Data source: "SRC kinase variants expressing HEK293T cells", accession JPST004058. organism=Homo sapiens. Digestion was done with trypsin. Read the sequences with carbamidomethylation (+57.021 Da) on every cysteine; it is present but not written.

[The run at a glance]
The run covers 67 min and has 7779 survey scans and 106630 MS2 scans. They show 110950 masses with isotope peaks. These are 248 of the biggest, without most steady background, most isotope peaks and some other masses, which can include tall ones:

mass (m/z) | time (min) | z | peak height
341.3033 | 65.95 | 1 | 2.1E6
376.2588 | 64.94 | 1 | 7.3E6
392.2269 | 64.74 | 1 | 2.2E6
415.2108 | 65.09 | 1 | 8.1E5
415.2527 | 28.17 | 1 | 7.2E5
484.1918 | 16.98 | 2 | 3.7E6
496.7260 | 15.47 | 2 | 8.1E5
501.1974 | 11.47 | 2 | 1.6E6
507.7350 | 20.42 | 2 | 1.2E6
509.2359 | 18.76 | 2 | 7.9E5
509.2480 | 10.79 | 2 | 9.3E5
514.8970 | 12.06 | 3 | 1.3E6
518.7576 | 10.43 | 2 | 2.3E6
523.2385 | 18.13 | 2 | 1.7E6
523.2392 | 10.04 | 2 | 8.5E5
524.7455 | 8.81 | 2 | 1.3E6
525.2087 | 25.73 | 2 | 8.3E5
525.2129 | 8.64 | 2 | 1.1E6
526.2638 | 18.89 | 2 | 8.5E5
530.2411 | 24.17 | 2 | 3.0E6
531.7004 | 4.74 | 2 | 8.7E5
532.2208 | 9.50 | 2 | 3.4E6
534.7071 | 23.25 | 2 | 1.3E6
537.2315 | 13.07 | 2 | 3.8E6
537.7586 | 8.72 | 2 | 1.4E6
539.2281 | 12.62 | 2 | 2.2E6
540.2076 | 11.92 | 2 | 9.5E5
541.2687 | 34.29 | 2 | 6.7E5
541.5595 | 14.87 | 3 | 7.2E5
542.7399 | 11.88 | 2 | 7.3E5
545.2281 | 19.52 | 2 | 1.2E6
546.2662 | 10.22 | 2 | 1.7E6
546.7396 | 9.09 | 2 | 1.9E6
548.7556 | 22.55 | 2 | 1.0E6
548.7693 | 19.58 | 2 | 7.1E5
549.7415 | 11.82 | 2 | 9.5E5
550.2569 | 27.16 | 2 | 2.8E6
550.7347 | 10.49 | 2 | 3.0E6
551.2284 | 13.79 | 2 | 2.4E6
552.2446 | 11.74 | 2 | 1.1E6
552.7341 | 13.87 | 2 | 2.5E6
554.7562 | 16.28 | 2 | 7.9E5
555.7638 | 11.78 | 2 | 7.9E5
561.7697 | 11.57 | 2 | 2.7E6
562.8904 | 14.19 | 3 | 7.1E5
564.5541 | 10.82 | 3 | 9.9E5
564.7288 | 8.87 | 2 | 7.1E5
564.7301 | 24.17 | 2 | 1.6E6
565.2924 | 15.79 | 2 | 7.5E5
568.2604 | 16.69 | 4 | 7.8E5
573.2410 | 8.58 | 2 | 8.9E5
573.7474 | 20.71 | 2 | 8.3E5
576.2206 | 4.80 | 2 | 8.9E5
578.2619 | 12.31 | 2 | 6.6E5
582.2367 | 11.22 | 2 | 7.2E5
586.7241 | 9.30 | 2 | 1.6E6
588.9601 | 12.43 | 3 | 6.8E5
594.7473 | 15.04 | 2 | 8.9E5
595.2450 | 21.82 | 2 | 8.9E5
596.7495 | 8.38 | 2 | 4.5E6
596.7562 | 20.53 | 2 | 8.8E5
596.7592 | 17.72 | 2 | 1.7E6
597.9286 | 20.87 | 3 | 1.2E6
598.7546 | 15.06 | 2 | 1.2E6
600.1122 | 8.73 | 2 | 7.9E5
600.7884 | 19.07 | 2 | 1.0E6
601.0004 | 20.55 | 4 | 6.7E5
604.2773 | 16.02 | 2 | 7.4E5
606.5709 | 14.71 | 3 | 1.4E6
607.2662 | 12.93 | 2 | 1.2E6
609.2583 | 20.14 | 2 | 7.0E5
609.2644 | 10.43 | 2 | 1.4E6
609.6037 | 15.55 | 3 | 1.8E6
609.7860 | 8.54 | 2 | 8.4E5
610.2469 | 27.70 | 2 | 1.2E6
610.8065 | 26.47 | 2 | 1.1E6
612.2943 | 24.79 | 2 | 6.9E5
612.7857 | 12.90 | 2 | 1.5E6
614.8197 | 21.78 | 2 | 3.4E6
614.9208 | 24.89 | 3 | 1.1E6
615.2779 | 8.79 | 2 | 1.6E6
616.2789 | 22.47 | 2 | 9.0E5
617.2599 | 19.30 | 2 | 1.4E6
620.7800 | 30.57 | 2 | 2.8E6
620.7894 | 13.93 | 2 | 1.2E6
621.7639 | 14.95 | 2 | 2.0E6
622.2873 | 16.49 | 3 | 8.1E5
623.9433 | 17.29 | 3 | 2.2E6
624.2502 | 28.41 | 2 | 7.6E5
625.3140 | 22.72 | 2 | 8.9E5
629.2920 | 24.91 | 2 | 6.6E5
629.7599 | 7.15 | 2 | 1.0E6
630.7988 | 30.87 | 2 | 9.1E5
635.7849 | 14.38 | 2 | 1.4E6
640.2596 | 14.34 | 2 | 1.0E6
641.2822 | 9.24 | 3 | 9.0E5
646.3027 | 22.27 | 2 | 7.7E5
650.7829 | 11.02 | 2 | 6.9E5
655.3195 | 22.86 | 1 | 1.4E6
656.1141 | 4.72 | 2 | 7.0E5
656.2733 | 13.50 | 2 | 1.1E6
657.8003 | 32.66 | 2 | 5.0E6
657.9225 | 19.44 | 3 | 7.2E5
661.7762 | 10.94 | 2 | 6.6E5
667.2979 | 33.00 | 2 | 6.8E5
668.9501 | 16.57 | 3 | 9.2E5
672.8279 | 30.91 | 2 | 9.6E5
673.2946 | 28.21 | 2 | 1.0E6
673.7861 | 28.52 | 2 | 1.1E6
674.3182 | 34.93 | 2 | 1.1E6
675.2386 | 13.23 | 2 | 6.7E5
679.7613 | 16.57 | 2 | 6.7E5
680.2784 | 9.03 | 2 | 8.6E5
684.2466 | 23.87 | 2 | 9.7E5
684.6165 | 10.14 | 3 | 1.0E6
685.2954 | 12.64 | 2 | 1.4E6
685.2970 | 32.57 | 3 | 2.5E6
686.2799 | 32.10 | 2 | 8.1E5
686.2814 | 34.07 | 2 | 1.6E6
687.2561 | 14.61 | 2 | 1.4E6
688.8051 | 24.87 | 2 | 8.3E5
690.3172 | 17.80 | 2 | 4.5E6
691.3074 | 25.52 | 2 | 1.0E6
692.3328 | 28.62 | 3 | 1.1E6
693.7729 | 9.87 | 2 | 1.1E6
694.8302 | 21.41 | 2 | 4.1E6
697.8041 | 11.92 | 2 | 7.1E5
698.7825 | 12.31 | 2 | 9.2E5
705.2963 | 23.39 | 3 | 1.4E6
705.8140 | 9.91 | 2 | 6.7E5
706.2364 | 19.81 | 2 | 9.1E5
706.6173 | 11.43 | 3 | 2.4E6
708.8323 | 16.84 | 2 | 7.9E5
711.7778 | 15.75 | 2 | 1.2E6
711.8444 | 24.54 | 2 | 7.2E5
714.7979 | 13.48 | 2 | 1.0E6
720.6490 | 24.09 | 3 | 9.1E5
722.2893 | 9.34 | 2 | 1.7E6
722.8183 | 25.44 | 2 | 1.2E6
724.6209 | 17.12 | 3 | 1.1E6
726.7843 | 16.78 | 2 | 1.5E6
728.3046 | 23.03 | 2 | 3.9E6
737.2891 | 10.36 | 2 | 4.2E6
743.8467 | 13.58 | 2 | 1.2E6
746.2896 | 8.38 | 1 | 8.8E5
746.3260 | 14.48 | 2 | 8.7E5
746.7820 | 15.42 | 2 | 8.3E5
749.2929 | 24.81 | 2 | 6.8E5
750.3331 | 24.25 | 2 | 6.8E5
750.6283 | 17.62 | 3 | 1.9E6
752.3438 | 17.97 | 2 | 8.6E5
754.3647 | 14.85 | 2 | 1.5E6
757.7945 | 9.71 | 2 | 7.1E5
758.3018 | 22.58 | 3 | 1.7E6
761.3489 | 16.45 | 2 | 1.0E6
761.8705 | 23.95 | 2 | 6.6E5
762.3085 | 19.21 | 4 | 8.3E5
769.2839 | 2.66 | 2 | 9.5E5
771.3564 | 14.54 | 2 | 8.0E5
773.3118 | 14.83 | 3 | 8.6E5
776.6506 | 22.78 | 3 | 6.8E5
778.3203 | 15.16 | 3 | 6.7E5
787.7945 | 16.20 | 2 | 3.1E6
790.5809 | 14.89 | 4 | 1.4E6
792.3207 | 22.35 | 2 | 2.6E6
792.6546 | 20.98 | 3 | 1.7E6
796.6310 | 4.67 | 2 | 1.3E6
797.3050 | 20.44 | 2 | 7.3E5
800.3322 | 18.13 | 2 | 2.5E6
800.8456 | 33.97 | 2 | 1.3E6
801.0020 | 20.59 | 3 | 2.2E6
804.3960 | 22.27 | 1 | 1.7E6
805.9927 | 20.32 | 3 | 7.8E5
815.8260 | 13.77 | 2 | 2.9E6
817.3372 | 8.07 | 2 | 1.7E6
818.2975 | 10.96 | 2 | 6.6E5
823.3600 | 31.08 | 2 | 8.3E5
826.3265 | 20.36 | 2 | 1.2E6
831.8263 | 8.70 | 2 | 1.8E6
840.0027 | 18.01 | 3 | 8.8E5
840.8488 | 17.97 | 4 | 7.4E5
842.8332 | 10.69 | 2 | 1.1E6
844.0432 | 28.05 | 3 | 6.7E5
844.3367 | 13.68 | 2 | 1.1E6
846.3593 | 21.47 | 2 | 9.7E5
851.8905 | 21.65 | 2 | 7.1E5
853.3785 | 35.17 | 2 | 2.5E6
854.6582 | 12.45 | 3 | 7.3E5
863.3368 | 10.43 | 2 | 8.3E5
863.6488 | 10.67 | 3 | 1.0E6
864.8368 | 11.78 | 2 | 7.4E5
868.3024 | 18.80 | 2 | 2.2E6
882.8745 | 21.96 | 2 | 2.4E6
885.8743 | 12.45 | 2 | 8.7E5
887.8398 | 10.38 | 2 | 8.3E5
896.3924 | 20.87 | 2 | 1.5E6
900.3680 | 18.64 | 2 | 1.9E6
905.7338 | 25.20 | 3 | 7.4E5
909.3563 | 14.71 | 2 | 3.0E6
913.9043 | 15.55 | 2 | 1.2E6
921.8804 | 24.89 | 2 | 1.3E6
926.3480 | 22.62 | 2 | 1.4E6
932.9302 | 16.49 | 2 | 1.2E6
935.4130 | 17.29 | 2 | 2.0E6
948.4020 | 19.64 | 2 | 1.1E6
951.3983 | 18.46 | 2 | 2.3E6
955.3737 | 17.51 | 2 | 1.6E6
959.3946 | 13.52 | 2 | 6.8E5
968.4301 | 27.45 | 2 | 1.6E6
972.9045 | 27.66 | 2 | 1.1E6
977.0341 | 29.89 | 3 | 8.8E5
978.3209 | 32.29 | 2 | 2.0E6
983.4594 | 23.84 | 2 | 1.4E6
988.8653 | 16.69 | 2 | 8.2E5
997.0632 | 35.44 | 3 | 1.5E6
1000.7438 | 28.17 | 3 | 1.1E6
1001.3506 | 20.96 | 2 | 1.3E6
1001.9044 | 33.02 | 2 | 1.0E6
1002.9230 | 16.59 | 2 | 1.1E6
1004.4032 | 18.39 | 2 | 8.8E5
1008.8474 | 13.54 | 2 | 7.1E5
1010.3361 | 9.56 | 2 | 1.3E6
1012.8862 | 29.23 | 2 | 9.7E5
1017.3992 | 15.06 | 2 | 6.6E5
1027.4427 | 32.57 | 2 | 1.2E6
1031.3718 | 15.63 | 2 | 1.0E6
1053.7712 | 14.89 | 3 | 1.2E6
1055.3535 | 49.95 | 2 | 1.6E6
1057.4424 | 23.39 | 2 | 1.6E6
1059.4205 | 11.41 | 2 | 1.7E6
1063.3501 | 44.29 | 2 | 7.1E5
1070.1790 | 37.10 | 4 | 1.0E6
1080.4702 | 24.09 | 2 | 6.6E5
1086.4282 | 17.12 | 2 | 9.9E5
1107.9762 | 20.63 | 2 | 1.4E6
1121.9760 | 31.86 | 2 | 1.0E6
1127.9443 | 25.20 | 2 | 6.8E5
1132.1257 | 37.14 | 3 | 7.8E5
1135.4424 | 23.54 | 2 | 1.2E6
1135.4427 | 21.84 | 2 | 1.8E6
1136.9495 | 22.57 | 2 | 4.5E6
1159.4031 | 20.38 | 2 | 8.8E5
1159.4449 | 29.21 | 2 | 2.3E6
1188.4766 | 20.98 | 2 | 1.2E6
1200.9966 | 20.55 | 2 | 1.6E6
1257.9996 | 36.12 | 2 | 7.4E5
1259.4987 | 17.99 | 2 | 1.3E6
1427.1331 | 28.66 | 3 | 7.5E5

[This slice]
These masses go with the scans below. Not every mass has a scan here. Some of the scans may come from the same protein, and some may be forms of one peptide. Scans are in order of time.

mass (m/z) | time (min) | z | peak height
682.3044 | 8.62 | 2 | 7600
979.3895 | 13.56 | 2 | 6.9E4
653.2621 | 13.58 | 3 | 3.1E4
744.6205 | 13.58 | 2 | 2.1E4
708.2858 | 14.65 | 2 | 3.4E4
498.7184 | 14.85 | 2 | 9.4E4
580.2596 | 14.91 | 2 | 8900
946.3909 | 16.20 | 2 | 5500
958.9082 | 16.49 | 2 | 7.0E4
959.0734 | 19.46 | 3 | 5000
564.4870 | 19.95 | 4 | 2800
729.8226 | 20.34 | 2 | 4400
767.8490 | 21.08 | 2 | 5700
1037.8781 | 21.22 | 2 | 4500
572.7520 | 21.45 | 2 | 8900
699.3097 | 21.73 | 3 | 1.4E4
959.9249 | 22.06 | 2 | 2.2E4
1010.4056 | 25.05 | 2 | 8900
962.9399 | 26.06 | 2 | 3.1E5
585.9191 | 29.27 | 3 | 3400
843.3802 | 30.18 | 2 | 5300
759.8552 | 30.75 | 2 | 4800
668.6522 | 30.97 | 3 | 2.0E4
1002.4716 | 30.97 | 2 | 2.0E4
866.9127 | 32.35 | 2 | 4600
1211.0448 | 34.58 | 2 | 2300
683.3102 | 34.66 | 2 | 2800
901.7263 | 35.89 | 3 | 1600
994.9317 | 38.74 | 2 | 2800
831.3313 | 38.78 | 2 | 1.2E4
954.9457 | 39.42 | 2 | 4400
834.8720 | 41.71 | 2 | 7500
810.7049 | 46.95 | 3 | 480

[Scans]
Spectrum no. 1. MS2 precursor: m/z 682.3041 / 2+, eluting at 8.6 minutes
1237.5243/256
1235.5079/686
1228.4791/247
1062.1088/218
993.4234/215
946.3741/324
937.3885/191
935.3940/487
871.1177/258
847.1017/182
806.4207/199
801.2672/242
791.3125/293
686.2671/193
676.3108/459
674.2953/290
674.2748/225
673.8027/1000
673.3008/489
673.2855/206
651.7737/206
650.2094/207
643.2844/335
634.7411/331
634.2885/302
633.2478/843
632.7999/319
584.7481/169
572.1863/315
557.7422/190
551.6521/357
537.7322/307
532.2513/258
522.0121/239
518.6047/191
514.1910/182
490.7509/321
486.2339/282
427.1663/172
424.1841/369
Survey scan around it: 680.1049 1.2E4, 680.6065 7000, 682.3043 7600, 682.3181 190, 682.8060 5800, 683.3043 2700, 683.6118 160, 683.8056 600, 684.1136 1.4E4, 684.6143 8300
Candidates:
1. KGAGDGSDEEVDGK (probable)
Protein: Myosin-9 (MYH9, P35579)
Fragment matches: y6 676.3108, y9 935.3940, y13 1235.5079, b6 486.2339, b10 946.3741, p-H2O^2 673.3008

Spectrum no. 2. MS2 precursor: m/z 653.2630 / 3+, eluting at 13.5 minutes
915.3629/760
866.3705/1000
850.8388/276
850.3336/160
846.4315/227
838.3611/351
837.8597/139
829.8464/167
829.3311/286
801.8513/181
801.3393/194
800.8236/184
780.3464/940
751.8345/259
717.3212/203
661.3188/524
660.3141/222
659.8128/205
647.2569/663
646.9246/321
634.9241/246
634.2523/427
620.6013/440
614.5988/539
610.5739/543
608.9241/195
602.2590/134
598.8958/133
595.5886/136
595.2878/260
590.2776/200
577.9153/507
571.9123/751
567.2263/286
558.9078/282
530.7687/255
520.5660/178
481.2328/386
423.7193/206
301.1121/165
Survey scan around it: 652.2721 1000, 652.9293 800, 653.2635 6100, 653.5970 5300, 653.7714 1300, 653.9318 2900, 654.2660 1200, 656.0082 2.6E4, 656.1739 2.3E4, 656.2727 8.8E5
Candidates:
1. GAGDGS[+79.9663]DEEVDGKADGAEAK (confident)
Protein: Myosin-9 (MYH9, P35579)
Fragment matches: y6 590.2776, y7 661.3188, y9 846.4315, y9^2 423.7193, y10^2 481.2328, y11^2 530.7687, y12^2 595.2878, y13^2 659.8128, y14^2 717.3212, y15^2 800.8236, y16^2 829.3311, y18^2 915.3629, y18^3 610.5739, y19^3 634.2523, b4 301.1121, y15-H3PO4^2 751.8345, y16-H3PO4^2 780.3464, y17-H3PO4^2 837.8597, y18-H3PO4^2 866.3705, p-H3PO4^3 620.6013, p-H2O^3 647.2569, y13^2 M+1 660.3141

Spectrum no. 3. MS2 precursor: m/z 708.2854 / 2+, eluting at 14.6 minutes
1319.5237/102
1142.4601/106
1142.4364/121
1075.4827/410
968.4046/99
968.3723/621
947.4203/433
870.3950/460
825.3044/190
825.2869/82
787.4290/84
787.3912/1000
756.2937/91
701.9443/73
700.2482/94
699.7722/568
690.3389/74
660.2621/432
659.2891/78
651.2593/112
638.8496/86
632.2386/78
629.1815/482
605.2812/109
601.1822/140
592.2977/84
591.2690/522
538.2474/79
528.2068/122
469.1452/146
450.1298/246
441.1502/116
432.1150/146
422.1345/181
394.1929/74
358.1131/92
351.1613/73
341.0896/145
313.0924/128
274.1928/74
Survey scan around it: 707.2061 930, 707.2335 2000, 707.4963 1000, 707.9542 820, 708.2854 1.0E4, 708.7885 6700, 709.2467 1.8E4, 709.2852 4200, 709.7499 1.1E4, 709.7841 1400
Candidates:
1. PY[+79.9663]QCPVCQQR (confident)
Protein: Myc-associated zinc finger protein (MAZ, P56270)
Fragment matches: y4 591.2690, y5 690.3389, y6 787.3912, y7 947.4203, y8 1075.4827, y8^2 538.2474, b2 341.0896, b3 469.1452, b4 629.1815, b6 825.3044, a2 313.0924, a3 441.1502, a4 601.1822, p-NH3^2 699.7722

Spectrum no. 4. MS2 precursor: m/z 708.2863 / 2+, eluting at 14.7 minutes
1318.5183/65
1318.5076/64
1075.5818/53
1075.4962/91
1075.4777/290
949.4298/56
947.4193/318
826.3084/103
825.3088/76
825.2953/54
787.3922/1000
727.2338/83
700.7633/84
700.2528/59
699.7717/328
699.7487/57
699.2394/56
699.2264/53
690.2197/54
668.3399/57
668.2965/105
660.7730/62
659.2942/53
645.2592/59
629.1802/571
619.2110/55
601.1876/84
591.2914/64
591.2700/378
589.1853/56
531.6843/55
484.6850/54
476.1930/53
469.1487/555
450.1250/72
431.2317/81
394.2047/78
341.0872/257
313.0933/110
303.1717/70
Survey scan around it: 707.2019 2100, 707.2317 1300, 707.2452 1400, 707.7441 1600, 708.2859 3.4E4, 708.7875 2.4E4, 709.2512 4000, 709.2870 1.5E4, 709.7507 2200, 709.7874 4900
Same precursor as scan 3 and at about the same time. Shared peaks include that scan's b2, b3, b4, b6, y4, y6, y7 and y8.
Candidates:
1. PY[+79.9663]QCPVCQQR (confident)
Protein: Myc-associated zinc finger protein (MAZ, P56270)
Fragment matches: y2 303.1717, y3 431.2317, y4 591.2700, y6 787.3922, y6^2 394.2047, y7 947.4193, y8 1075.4777, y9 1318.5076, b2 341.0872, b3 469.1487, b4 629.1802, b6 825.2953, a2 313.0933, a4 601.1876, p-H3PO4^2 659.2942, p-NH3^2 699.7717

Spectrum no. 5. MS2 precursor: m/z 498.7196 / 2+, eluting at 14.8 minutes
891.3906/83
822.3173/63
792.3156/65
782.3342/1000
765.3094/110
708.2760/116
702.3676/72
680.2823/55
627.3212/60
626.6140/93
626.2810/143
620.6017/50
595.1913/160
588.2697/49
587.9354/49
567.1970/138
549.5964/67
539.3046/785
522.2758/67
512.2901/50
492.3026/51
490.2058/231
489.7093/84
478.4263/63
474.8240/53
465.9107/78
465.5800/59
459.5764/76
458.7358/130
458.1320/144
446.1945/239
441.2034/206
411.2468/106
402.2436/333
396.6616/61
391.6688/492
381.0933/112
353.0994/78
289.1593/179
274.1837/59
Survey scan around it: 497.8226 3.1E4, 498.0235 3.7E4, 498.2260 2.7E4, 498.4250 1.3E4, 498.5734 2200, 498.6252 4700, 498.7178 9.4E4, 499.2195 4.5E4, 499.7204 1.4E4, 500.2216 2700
Candidates:
1. DVY[+79.9663]HLNR (confident)
Protein: Myc-associated zinc finger protein (MAZ, P56270) (or a close relative)
Fragment matches: y2 289.1593, y3 402.2436, y4 539.3046, y5 782.3342, y5^2 391.6688, y6^2 441.2034, b3 458.1320, b4 595.1913, b5 708.2760, b6 822.3173, y4-NH3 522.2758, y5-NH3 765.3094, a4 567.1970, a5 680.2823, p-H2O^2 489.7093, p-NH3^2 490.2058, Y[+79.9663]H-CO internal 353.0994, Y[+79.9663]H internal 381.0933

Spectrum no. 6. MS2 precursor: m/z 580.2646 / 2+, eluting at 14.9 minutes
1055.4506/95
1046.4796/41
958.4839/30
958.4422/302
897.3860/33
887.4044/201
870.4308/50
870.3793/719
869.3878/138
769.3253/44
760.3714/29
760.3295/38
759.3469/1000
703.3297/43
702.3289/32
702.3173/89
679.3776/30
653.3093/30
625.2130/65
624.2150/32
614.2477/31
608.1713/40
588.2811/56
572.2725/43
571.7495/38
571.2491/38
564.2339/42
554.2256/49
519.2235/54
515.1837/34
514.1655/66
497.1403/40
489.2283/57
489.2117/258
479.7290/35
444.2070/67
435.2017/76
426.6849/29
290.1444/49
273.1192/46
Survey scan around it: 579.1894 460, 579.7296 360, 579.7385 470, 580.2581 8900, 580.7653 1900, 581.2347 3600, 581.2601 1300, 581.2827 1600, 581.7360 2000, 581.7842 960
Candidates:
1. NSAQGNVY[+79.9663]VK (confident)
Protein: RNA-binding protein 39 (RBM39, Q14498)
Fragment matches: y3 489.2117, y4 588.2811, y5 702.3173, y6 759.3469, y7 887.4044, y7^2 444.2070, y8 958.4422, y8^2 479.7290, b3 273.1192, y7-NH3 870.3793, p-NH3^2 571.7495

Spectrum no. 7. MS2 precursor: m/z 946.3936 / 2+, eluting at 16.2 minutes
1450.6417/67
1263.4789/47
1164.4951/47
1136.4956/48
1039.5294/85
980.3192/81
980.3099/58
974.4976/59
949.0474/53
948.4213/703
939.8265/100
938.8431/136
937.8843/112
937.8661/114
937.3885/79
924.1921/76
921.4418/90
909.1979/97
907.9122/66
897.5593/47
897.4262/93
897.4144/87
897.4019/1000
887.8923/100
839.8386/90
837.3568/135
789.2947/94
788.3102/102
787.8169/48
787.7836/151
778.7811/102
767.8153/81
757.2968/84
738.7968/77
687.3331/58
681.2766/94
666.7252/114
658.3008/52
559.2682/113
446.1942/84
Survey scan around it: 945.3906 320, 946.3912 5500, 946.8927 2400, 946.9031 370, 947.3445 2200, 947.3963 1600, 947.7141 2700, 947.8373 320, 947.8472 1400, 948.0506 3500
Candidates:
1. TEQSLAGPKGS[+79.9663]PS[+79.9663]ESEK (possible)
2. TEQSLAGPKGS[+79.9663]PSES[+79.9663]EK (possible)
Protein: Homeobox protein Hox-C10 (HOXC10, Q9NYD6)
Fragment matches under the best match: y8 980.3099, b4 446.1942, b5 559.2682, b7 687.3331, b11 1136.4956, y6-H3PO4 658.3008, y11-H3PO4 1164.4951, p-H3PO4^2 897.4019, p-H2O^2 937.3885, p-NH3^2 937.8843

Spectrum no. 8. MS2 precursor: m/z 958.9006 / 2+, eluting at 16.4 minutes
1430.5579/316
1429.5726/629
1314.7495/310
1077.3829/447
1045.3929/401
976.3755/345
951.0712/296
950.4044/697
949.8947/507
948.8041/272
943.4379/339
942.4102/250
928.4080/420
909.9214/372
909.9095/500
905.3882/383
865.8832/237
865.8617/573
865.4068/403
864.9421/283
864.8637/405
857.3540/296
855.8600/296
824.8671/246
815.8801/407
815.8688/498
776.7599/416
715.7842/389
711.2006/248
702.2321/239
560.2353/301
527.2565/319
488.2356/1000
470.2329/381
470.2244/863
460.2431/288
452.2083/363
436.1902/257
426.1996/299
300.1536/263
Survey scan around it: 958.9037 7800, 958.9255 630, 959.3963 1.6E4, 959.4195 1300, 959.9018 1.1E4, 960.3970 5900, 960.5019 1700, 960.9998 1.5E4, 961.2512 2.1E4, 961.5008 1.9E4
Candidates:
1. TSPTTPEASATNS[+79.9663]PCTSK (possible)
2. TSPTTPEASATNSPCTS[+79.9663]K (unlikely)
Protein: Chromodomain-helicase-DNA-binding protein 3 (CHD3, Q12873), if the peptide is right
Fragment matches under the best match: y9 1045.3929, y13 1429.5726, y16^2 864.8637, b5 488.2356, b10 943.4379, y16-H3PO4^2 815.8688, y16-H2O^2 855.8600, b5-H2O 470.2244, a5 460.2431, p-H3PO4^2 909.9095, p-H2O^2 949.8947, PTT internal 300.1536, p-H2O^2 M+1 950.4044

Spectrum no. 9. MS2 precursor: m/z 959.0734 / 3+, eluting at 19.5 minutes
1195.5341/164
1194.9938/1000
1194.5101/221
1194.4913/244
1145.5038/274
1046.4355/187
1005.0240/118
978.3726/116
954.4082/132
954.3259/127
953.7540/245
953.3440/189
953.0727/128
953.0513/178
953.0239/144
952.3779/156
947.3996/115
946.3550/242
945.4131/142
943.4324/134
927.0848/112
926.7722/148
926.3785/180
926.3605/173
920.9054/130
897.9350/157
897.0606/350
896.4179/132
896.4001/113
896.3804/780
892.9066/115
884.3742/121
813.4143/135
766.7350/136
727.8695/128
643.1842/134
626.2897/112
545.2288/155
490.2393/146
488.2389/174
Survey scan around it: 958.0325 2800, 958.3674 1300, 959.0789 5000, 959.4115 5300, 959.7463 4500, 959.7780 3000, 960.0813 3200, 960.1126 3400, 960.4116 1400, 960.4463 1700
Candidates:
1. TSPTTPEASATNS[+79.9663]PCTSKPAT[+79.9663]PAPSEK (unlikely)
2. TSPTTPEASATNSPCTS[+79.9663]KPAT[+79.9663]PAPSEK (unlikely)
3. TSPTTPEASATNSPCTSKPAT[+79.9663]PAPS[+79.9663]EK (unlikely)
4. TSPTTPEASATNS[+79.9663]PCTSKPATPAPS[+79.9663]EK (unlikely)
Protein: Chromodomain-helicase-DNA-binding protein 3 (CHD3, Q12873), if the peptide is right
Fragment matches under the best match: y22^2 1194.4913, y25^3 896.3804, b5 488.2389, b10 943.4324, y22-H3PO4^2 1145.5038, p-H2O^3 953.0727

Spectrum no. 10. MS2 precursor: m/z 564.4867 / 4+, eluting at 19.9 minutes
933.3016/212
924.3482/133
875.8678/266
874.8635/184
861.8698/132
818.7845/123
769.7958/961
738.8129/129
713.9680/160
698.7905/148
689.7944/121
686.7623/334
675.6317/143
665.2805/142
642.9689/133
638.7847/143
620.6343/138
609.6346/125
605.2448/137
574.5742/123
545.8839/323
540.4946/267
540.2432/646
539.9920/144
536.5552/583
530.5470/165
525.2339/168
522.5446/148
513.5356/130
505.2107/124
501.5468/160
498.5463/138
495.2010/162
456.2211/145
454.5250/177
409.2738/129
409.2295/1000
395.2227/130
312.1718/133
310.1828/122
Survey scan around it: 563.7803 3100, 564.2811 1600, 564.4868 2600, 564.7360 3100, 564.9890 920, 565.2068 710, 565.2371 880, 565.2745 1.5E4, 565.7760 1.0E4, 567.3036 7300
Candidates:
1. DDTSRY[+79.9663]DERPGPS[+79.9663]PLPHR (possible)
2. DDTS[+79.9663]RYDERPGPS[+79.9663]PLPHR (unlikely)
3. DDT[+79.9663]SRYDERPGPS[+79.9663]PLPHR (unlikely)
Protein: U1 small nuclear ribonucleoprotein 70 kDa (SNRNP70, P08621)
Fragment matches under the best match: y2 312.1718, y3 409.2295, y5^2 310.1828, y16^3 675.6317, y17^3 713.9680, b7 933.3016, b11^2 686.7623, b13^2 818.7845, b13-H3PO4^2 769.7958, b15-H3PO4^2 874.8635, p-H3PO4^4 539.9920

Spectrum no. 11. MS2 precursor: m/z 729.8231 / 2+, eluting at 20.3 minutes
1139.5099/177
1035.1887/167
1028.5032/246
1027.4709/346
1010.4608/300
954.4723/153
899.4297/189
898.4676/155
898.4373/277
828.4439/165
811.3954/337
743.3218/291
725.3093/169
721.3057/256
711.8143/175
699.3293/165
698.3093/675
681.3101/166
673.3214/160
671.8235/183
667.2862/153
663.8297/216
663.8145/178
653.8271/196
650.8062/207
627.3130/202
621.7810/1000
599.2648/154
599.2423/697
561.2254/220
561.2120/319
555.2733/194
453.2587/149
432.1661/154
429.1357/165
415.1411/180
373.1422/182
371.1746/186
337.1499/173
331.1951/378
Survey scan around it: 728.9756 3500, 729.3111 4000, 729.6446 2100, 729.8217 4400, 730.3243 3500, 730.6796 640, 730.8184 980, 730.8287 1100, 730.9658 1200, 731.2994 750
Candidates:
1. SESQESLVTS[+79.9663]PSK (probable)
Protein: Putative Polycomb group protein ASXL2 (ASXL2, Q76L83)
Fragment matches: y3 331.1951, y5 599.2423, y6 698.3093, y7 811.3954, y8 898.4373, y9 1027.4709, y11^2 621.7810, b4 432.1661, b5 561.2120, b4-NH3 415.1411, b7-H2O 743.3218, p-NH3^2 721.3057

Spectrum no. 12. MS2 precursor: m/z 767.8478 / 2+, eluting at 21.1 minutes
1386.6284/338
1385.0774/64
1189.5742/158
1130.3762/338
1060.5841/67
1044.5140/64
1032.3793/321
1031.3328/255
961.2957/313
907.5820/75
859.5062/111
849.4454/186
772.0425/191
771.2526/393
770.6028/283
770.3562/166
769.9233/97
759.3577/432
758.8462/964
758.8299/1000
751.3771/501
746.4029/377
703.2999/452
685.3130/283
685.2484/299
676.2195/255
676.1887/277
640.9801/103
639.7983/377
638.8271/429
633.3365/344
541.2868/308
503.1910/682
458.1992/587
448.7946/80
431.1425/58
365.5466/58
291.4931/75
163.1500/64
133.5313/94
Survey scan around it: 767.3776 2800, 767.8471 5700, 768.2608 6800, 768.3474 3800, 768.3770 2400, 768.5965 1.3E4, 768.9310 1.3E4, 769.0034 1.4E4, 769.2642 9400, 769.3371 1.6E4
Candidates:
1. EESSY[+79.9663]ILESNRK (probable)
Protein: Protein RUFY3 (RUFY3, Q7L099)
Fragment matches: y5 633.3365, y7 859.5062, y9 1189.5742, b5 676.1887, b6-H2O 771.2526, p-H2O^2 758.8299

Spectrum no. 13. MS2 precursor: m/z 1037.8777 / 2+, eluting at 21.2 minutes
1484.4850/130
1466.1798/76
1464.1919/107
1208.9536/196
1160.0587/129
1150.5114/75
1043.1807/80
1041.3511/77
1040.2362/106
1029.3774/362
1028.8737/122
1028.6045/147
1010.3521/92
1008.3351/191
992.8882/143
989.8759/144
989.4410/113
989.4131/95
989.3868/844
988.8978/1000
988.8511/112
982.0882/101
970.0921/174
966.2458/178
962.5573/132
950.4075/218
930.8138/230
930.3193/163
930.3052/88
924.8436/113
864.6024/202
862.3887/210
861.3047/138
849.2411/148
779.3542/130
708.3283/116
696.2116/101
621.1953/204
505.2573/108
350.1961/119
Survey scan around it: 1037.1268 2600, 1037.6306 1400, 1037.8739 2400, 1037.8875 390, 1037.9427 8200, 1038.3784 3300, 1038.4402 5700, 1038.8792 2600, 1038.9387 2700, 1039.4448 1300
Candidates:
1. KSPSS[+79.9663]DS[+79.9663]WTCADTSTER (unlikely)
2. KS[+79.9663]PSSDS[+79.9663]WTCADTSTER (unlikely)
3. KSPS[+79.9663]SDS[+79.9663]WTCADTSTER (unlikely)
4. KS[+79.9663]PSS[+79.9663]DSWTCADTSTER (unlikely)
Protein: ADP-ribosylation factor GTPase-activating protein 1 (ARFGAP1, Q8N6T3), if the peptide is right
Fragment matches under the best match: y6 708.3283, y7 779.3542, y15^2 930.3193, b7 849.2411, y16-H3PO4^2 924.8436, p-H3PO4^2 988.8978, p-H2O^2 1028.8737, p-NH3^2 1029.3774, y15^2 M+1 930.8138

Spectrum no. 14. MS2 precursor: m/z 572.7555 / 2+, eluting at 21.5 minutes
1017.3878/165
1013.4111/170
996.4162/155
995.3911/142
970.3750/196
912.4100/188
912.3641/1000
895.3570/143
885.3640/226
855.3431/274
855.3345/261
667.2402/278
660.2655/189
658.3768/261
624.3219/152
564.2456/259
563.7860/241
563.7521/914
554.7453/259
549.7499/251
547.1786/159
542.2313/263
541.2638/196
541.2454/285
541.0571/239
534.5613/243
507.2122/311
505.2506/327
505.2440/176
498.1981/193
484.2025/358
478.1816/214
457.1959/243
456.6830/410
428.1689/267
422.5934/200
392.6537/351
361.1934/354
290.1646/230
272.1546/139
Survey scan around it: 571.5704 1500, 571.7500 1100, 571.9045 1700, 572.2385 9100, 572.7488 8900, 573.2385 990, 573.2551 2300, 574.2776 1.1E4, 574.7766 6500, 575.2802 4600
Candidates:
1. RPEGTY[+79.9663]AGTL (probable)
Protein: Nucleus accumbens-associated protein 2 (NACC2, Q96BF6)
Fragment matches: b5 541.2638, b6^2 392.6537, b7 855.3431, b7^2 428.1689, b8 912.3641, b8^2 456.6830, b9 1013.4111, b9^2 507.2122, y9-H2O 970.3750, b9-H2O 995.3911, b9-H2O^2 498.1981, p-H2O^2 563.7521, p-NH3^2 564.2456

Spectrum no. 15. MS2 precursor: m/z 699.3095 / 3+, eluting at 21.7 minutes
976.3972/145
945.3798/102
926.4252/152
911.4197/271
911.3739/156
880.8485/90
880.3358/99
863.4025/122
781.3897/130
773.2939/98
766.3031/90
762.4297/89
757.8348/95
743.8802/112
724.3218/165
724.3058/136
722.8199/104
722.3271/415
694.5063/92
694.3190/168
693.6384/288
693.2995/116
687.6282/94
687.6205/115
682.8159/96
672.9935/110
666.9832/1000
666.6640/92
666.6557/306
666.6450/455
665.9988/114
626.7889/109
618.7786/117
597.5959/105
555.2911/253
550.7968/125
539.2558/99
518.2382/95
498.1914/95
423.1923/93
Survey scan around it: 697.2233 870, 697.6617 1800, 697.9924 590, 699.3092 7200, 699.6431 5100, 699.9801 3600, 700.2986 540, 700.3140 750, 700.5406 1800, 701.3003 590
Candidates:
1. SRIES[+79.9663]PERTDVY[+79.9663]VEQK (likely)
2. S[+79.9663]RIESPERTDVY[+79.9663]VEQK (unlikely)
Protein: Zinc finger and BTB domain-containing protein 34 (ZBTB34, Q8NCN2)
Fragment matches under the best match: y6^2 423.1923, y11^2 722.3271, b8^2 518.2382, b14^2 911.3739, b5-H3PO4 555.2911, b7-H3PO4 781.3897, b15-H3PO4^2 926.4252, p-H3PO4^3 666.6450, p-H2O^3 693.2995, p-NH3^3 693.6384, p-H3PO4^3 M+1 666.9832

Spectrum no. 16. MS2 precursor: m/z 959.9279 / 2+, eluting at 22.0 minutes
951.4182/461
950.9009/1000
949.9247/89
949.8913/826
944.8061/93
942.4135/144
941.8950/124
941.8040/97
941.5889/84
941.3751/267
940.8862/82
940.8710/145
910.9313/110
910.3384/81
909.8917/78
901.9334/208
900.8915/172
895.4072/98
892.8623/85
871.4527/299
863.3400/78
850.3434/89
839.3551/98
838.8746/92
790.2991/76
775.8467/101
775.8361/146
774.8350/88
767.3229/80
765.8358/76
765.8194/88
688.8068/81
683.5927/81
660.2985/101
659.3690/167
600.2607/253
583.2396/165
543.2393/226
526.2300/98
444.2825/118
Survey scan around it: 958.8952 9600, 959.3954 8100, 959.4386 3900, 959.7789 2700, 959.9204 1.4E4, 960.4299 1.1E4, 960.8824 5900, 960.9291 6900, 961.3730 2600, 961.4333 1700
Candidates:
1. ELQGDGPPSS[+79.9663]PTNDPTVK (possible)
2. ELQGDGPPS[+79.9663]SPTNDPTVK (unlikely)
3. ELQGDGPPSSPT[+79.9663]NDPTVK (unlikely)
Protein: Chromodomain-helicase-DNA-binding protein 3 (CHD3, Q12873)
Fragment matches under the best match: y4 444.2825, y8 871.4527, y12^2 660.2985, y13^2 688.8068, y15^2 774.8350, y16^2 838.8746, y17^2 895.4072, b5 543.2393, b6 600.2607, y15-H2O^2 765.8194, b6-NH3 583.2396, p-H3PO4^2 910.9313, p-NH3^2 951.4182

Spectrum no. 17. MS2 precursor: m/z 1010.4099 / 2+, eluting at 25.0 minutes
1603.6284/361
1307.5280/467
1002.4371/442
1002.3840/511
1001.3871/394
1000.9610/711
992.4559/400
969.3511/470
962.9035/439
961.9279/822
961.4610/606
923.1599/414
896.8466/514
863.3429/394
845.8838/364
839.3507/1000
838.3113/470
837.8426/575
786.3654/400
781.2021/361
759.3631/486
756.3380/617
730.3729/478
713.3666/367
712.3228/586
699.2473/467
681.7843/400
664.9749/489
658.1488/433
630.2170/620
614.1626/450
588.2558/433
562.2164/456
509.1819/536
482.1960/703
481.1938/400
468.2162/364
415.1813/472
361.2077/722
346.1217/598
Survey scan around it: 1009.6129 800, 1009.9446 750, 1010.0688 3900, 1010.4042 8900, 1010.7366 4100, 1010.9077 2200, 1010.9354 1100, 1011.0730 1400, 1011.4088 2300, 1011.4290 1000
Candidates:
1. ETDYPAGEDLS[+79.9663]ESGQVDK (unlikely)
2. ETDYPAGEDLSES[+79.9663]GQVDK (unlikely)
Protein: C-Jun-amino-terminal kinase-interacting protein 4 (SPAG9, O60271), if the peptide is right
Fragment matches under the best match: y3 361.2077, y15^2 837.8426, b3 346.1217, b4 509.1819, b8 863.3429, p-H2O^2 1001.3871

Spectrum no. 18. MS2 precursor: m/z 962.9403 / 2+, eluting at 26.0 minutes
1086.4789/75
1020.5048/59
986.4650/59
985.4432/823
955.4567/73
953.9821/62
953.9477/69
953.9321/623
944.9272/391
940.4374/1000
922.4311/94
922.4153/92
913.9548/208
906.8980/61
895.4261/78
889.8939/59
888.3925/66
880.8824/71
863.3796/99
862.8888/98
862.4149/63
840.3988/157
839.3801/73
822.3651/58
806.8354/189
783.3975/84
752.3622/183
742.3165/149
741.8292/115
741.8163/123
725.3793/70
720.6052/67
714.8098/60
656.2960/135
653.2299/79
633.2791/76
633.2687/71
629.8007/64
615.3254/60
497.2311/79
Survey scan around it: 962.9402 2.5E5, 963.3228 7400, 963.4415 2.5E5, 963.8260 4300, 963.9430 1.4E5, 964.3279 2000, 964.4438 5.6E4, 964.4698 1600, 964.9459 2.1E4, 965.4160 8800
Candidates:
1. LSLEGDHSTPPSAY[+79.9663]GSVK (likely)
2. LSLEGDHSTPPSAYGS[+79.9663]VK (unlikely)
Protein: Annexin A2 (ANXA2, P07355) (or a close relative)
Fragment matches under the best match: y5 633.2687, y8 888.3925, y9 985.4432, y10 1086.4789, y14^2 741.8163, y16^2 862.8888, b7 752.3622, b8 839.3801, b9 940.4374, b17^2 889.8939, b9-H2O 922.4311, b17-H2O^2 880.8824, p-H3PO4^2 913.9548, p-H2O^2 953.9321, y14^2 M+1 742.3165

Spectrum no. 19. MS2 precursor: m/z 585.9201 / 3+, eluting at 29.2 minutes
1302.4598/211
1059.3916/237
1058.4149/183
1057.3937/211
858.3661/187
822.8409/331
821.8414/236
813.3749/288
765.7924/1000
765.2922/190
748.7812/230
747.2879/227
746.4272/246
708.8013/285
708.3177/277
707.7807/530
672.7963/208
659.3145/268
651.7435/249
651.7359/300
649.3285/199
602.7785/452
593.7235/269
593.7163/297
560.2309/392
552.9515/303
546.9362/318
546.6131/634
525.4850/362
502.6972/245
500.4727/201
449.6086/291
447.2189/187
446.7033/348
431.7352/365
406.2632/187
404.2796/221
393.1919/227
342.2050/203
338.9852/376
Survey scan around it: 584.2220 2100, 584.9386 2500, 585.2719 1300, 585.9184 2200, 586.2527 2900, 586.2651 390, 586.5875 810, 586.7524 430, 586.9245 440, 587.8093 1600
Candidates:
1. LLDIDETEY[+79.9663]HADGGK (probable)
Protein: Receptor tyrosine-protein kinase erbB-2 (ERBB2, P04626)
Fragment matches: y5 447.2189, y9 1057.3937, y10^2 593.7235, y12^2 707.7807, y13^2 765.2922, y14^2 821.8414, b3 342.2050

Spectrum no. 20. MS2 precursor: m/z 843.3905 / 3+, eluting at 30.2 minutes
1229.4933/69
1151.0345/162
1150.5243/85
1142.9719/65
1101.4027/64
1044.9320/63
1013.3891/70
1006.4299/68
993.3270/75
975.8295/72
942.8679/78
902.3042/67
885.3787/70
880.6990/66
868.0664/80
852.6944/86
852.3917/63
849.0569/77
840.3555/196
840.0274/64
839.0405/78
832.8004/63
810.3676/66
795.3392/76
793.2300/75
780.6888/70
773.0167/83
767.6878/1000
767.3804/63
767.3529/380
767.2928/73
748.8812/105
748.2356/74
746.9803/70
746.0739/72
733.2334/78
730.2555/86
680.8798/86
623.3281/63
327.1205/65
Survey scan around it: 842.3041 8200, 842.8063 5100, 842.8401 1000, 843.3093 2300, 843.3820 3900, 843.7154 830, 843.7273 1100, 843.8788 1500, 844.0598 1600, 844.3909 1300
Candidates:
1. VEPADSVESSPPSITHS[+79.9663]PQNELK (possible)
2. VEPADSVESS[+79.9663]PPSITHSPQNELK (unlikely)
Protein: Zinc finger protein 800 (ZNF800, Q2TB10), if the peptide is right
Fragment matches under the best match: y21^2 1150.5243, y21^3 767.3529, y22^3 810.3676, y21^3 M+1 767.6878, y21^2 M+1 1151.0345

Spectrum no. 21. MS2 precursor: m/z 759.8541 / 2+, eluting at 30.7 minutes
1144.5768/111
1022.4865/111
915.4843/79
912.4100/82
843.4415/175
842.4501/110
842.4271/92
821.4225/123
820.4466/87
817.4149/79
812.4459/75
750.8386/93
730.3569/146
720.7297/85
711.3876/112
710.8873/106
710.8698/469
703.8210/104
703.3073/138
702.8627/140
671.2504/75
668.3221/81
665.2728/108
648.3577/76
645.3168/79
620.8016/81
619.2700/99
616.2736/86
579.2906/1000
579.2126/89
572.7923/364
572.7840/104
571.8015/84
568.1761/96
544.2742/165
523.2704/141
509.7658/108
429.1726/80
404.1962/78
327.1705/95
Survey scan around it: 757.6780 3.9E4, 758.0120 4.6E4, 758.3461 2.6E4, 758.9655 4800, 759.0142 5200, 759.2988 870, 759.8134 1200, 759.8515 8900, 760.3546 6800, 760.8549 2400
Candidates:
1. LYGS[+79.9663]PTQIGPSYR (confident)
Protein: Putative Polycomb group protein ASXL2 (ASXL2, Q76L83)
Fragment matches: y5 579.2906, y7 820.4466, y9^2 509.7658, y12^2 703.3073, y10-H3PO4^2 544.2742, y11-H3PO4 1144.5768, y11-H3PO4^2 572.7923, b8-H3PO4 842.4501, p-H3PO4^2 710.8698, p-H2O^2 750.8386

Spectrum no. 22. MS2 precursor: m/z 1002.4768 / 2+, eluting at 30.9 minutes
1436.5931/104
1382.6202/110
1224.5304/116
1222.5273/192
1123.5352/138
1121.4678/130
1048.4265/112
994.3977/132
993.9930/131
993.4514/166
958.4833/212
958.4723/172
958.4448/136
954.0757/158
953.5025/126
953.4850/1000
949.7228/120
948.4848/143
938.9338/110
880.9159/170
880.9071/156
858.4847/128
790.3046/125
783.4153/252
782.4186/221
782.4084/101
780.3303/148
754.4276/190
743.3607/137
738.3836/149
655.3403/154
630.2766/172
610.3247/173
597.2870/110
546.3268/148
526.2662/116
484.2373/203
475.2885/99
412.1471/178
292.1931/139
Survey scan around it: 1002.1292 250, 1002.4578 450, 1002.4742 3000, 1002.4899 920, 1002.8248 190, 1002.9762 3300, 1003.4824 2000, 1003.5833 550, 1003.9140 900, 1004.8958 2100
Candidates:
1. DRAPQTLPS[+79.9663]PEADALAGSK (probable)
Protein: Homeobox protein Hox-C9 (HOXC9, P31274)
Fragment matches: y5 475.2885, y6 546.3268, y10 958.4833, y12 1222.5273, b7 782.4186, y16-H3PO4^2 782.4084, b9-H3PO4 948.4848, a7 754.4276, p-H3PO4^2 953.4850, PEADAL internal 597.2870

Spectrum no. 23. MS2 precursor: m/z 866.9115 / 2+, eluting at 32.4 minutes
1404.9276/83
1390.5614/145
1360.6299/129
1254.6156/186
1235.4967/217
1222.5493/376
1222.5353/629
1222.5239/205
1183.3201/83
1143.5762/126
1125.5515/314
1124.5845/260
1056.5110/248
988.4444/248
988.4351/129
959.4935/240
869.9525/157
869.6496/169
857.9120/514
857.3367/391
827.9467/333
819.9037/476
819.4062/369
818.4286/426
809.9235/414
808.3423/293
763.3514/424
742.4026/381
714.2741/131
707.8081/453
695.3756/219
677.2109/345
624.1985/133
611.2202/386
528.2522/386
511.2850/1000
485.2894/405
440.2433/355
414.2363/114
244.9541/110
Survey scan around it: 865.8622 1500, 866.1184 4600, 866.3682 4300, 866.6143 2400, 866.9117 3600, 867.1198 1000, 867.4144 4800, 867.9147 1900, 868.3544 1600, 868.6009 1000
Candidates:
1. APQTLPSPEADALAGS[+79.9663]K (possible)
Protein: Homeobox protein Hox-C9 (HOXC9, P31274), if the peptide is right
Fragment matches: y12 1222.5353, b5 511.2850, b7 695.3756, p-H2O^2 857.9120

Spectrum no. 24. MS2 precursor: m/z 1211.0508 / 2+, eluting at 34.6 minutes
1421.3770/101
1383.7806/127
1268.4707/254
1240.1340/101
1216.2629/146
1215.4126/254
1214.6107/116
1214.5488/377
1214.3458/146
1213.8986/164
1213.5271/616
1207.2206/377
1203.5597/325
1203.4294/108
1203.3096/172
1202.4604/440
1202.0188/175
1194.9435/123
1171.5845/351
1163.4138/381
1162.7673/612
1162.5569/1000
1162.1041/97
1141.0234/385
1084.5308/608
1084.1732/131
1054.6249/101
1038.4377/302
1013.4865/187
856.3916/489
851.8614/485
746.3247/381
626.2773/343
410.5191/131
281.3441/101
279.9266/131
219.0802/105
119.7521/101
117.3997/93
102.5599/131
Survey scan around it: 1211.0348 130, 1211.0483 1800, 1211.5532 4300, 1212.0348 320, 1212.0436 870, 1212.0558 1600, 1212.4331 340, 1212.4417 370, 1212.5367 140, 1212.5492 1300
Candidates:
1. AATEALGEKS[+79.9663]PDSATVSGYDIMK (possible)
Protein: Myosin phosphatase Rho-interacting protein (MPRIP, Q6WCQ1), if the peptide is right
Fragment matches: y9 1013.4865, y10 1084.5308, y11 1171.5845, b10 1038.4377, b15-H2O^2 746.3247

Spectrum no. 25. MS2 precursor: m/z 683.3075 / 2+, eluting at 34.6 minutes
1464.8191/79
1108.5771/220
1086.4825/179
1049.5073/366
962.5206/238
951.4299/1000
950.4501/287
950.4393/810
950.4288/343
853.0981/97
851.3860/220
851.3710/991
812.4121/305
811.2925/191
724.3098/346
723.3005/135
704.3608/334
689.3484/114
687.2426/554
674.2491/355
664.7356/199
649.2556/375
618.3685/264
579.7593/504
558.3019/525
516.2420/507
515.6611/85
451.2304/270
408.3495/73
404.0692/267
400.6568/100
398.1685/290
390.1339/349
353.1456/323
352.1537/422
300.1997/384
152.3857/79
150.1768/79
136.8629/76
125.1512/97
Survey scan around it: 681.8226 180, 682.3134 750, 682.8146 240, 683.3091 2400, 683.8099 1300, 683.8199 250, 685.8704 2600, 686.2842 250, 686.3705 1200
Candidates:
1. DGGSVVGASVFY[+79.9663]K (probable)
Protein: C-Jun-amino-terminal kinase-interacting protein 4 (SPAG9, O60271)
Fragment matches: y5 723.3005, y7 851.3710, y8 950.4393, y9 1049.5073, y9-H2O^2 516.2420, b5-H2O 398.1685

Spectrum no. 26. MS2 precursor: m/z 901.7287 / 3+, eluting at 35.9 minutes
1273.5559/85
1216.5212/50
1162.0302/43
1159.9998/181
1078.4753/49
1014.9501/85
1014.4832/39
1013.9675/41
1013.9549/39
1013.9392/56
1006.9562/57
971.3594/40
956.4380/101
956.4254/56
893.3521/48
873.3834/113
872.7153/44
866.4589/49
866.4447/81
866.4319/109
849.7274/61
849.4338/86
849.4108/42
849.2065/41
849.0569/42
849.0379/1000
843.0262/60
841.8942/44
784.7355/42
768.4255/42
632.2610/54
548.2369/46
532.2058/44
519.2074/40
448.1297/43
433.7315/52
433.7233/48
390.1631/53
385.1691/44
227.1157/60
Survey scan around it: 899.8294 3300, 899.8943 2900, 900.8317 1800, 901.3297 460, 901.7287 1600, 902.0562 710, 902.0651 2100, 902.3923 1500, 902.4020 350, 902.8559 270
Candidates:
1. SAPEYEDETMTVY[+79.9663]QIPIHSEQR (possible)
Protein: Zinc phosphodiesterase ELAC protein 2 (ELAC2, Q9BQ52), if the peptide is right
Fragment matches: y7 866.4447, y7^2 433.7315, y15^2 956.4380, y16^2 1013.9549, y17^2 1078.4753, y18^2 1159.9998, y20^3 849.0379, y21^3 872.7153, b4 385.1691, b5 548.2369, y7-NH3 849.4108

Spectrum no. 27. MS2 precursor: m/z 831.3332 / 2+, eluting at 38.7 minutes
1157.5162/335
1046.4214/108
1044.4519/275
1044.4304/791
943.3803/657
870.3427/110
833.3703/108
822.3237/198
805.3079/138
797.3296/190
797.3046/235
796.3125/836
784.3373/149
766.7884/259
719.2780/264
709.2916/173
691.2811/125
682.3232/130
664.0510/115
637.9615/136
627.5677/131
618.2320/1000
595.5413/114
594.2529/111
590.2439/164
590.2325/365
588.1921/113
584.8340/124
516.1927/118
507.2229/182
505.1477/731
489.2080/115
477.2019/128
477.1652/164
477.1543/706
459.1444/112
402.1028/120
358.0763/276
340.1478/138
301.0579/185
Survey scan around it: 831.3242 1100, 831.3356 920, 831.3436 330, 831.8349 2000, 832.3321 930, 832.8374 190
Candidates:
1. GY[+79.9663]GFITFSDSECAK (confident)
Protein: RNA-binding protein 39 (RBM39, Q14498)
Fragment matches: y4 507.2229, y5 594.2529, y7 796.3125, y8 943.3803, y9 1044.4304, y10 1157.5162, b2 301.0579, b3 358.0763, b4 505.1477, b5 618.2320, b6 719.2780, y4-H2O 489.2080, a4 477.1543, a5 590.2325, a6 691.2811, p-H2O^2 822.3237

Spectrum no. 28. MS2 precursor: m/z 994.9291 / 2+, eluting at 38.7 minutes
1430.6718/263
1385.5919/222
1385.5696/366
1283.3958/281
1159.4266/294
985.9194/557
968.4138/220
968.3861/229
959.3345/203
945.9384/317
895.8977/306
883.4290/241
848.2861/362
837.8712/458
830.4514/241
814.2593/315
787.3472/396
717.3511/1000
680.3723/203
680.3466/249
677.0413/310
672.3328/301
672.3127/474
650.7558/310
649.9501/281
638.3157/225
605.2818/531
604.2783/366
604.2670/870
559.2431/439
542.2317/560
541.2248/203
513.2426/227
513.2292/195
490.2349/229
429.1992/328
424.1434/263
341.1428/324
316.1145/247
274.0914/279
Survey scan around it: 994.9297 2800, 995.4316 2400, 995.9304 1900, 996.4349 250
Candidates:
1. AEDGSVIDY[+79.9663]ELIDQDAR (probable)
Protein: Annexin A2 (ANXA2, P07355)
Fragment matches: y5 604.2670, y6 717.3511, y7 830.4514, b3 316.1145, b6 559.2431, b7 672.3127, b8 787.3472, b10 1159.4266, b12 1385.5919, y10-NH3^2 650.7558, b6-H2O 541.2248, p-H3PO4^2 945.9384, p-H2O^2 985.9194

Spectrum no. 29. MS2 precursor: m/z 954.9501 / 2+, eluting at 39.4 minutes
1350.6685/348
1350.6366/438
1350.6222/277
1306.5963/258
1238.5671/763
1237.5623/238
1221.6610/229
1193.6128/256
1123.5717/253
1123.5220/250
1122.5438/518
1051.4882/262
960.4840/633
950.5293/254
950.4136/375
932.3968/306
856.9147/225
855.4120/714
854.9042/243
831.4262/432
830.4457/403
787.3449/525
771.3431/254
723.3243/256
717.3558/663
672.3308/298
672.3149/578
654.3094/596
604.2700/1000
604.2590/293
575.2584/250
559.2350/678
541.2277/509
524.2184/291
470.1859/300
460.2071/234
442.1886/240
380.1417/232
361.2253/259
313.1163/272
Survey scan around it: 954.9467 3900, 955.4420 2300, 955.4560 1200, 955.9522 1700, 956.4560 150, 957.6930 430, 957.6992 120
Compared with scan 28, the neutral mass is about 79.96 Da lighter. Shared peaks include scan 28's b6, b7, b8, y5, y6 and y7.
Candidates:
1. AEDGSVIDYELIDQDAR (confident)
Protein: Annexin A2 (ANXA2, P07355)
Fragment matches: y5 604.2700, y6 717.3558, y7 830.4457, y9 1122.5438, y10 1237.5623, y11 1350.6685, y15^2 854.9042, b6 559.2350, b7 672.3149, b8 787.3449, b9 950.4136, b6-H2O 541.2277, b7-H2O 654.3094, b9-H2O 932.3968

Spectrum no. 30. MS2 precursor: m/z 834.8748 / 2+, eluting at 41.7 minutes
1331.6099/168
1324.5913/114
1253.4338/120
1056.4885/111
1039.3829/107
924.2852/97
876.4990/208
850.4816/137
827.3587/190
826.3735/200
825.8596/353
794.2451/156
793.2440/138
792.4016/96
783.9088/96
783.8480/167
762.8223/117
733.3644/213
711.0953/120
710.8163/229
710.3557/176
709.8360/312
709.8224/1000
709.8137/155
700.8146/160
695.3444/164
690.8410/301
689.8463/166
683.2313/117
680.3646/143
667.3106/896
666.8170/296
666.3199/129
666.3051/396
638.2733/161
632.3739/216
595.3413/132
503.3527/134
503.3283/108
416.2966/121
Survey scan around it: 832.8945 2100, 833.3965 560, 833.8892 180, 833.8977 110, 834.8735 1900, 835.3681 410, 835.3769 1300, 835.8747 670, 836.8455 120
Candidates:
1. SYSPY[+79.9663]DMLESIRK (confident)
Protein: Annexin A2 (ANXA2, P07355) (or a close relative)
Fragment matches: y3 416.2966, y4 503.3283, y5 632.3739, y7 876.4990, y10 1331.6099, y10^2 666.3051, y11^2 709.8224, b6 793.2440, b7 924.2852, b10 1253.4338, y11-H2O^2 700.8146, p-H2O^2 825.8596

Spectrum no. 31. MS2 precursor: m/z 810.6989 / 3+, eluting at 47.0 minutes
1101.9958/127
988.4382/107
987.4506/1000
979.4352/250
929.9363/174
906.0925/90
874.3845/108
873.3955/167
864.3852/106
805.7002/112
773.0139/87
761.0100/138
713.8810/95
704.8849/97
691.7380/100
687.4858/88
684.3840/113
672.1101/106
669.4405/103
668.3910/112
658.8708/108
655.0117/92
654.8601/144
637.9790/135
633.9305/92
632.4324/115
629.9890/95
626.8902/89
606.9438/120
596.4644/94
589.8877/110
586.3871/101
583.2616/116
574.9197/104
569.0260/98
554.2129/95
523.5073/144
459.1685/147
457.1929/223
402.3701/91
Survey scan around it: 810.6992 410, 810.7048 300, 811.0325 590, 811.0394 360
Candidates:
1. [+42.0106]-ADDIDIEAMLEAPY[+79.9663]KKDENK (possible)
Protein: RNA-binding protein 39 (RBM39, Q14498), if the peptide is right
Fragment matches: y14^2 873.3955, y15^2 929.9363, y16^2 987.4506, y19^3 773.0139, b4 457.1929, y14-H2O^2 864.3852, b5-H2O 554.2129, DDID internal 459.1685

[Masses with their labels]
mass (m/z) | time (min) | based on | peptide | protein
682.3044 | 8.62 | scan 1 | KGAGDGSDEEVDGK | MYH9
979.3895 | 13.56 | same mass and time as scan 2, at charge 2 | GAGDGS[+79.9663]DEEVDGKADGAEAK | MYH9
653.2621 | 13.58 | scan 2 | GAGDGS[+79.9663]DEEVDGKADGAEAK | MYH9
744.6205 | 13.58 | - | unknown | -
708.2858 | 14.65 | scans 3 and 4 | PY[+79.9663]QCPVCQQR | MAZ
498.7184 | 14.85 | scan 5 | DVY[+79.9663]HLNR | MAZ (or a close relative)
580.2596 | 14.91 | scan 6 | NSAQGNVY[+79.9663]VK | RBM39
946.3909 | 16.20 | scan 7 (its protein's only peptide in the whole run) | TEQSLAGPKGS[+79.9663]PS[+79.9663]ESEK (site uncertain) | HOXC10 (rests on one peptide)
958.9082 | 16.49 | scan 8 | TSPTTPEASATNS[+79.9663]PCTSK (only a guess) | CHD3, if the peptide is right
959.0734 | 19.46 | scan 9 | TSPTTPEASATNS[+79.9663]PCTSKPAT[+79.9663]PAPSEK (only a guess) | CHD3, if the peptide is right
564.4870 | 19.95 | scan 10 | DDTSRY[+79.9663]DERPGPS[+79.9663]PLPHR (site uncertain) | SNRNP70
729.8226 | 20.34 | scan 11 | SESQESLVTS[+79.9663]PSK | ASXL2
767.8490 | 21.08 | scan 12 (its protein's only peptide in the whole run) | EESSY[+79.9663]ILESNRK | RUFY3 (rests on one peptide)
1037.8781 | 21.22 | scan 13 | KSPSS[+79.9663]DS[+79.9663]WTCADTSTER (only a guess) | ARFGAP1, if the peptide is right
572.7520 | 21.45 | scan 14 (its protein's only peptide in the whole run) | RPEGTY[+79.9663]AGTL | NACC2 (rests on one peptide)
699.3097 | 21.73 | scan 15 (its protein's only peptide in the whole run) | SRIES[+79.9663]PERTDVY[+79.9663]VEQK (site uncertain) | ZBTB34 (rests on one peptide)
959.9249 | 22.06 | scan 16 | ELQGDGPPSS[+79.9663]PTNDPTVK (site uncertain) | CHD3
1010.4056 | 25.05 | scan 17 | ETDYPAGEDLS[+79.9663]ESGQVDK (only a guess) | SPAG9, if the peptide is right
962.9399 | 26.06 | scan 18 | LSLEGDHSTPPSAY[+79.9663]GSVK (site uncertain) | ANXA2 (or a close relative)
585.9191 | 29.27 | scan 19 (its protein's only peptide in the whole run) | LLDIDETEY[+79.9663]HADGGK | ERBB2 (rests on one peptide)
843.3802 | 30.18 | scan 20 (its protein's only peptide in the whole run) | VEPADSVESSPPSITHS[+79.9663]PQNELK (only a guess) | ZNF800, if the peptide is right (rests on one peptide)
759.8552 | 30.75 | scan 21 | LYGS[+79.9663]PTQIGPSYR | ASXL2
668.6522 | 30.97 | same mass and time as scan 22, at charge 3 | DRAPQTLPS[+79.9663]PEADALAGSK | HOXC9
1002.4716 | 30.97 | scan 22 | DRAPQTLPS[+79.9663]PEADALAGSK | HOXC9
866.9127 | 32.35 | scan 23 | APQTLPSPEADALAGS[+79.9663]K (uncertain) | HOXC9, if the peptide is right
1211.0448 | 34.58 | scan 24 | AATEALGEKS[+79.9663]PDSATVSGYDIMK (uncertain) | MPRIP, if the peptide is right
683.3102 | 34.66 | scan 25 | DGGSVVGASVFY[+79.9663]K | SPAG9
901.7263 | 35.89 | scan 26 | SAPEYEDETMTVY[+79.9663]QIPIHSEQR (uncertain) | ELAC2, if the peptide is right
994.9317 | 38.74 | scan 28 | AEDGSVIDY[+79.9663]ELIDQDAR | ANXA2
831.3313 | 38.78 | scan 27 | GY[+79.9663]GFITFSDSECAK | RBM39
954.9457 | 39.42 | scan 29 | AEDGSVIDYELIDQDAR | ANXA2
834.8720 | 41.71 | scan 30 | SYSPY[+79.9663]DMLESIRK | ANXA2 (or a close relative)
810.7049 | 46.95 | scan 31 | [+42.0106]-ADDIDIEAMLEAPY[+79.9663]KKDENK (uncertain) | RBM39, if the peptide is right

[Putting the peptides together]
- Scans 1 and 2: 2 peptides of Myosin-9 (MYH9, P35579). These scans cover residues 1937-1957 of its 1960 residues.
- Scans 3, 4 and 5: 2 peptides of Myc-associated zinc finger protein (MAZ, P56270). These scans cover residues 290-296 and 306-315 of its 477 residues. 1 of the peptides could also come from a close relative.
- Scans 6 and 27: 2 peptides of RNA-binding protein 39 (RBM39, Q14498). These scans cover residues 292-305 and 468-477 of its 530 residues. Scan 31 may belong here too.
- Scans 11 and 21: 2 peptides of Putative Polycomb group protein ASXL2 (ASXL2, Q76L83). These scans cover residues 515-527 and 1316-1328 of its 1435 residues.
- Scans 18, 28, 29 and 30: 3 peptides of Annexin A2 (ANXA2, P07355). These scans cover residues 11-28, 180-196 and 234-246 of its 339 residues. 2 of the peptides could also come from a close relative.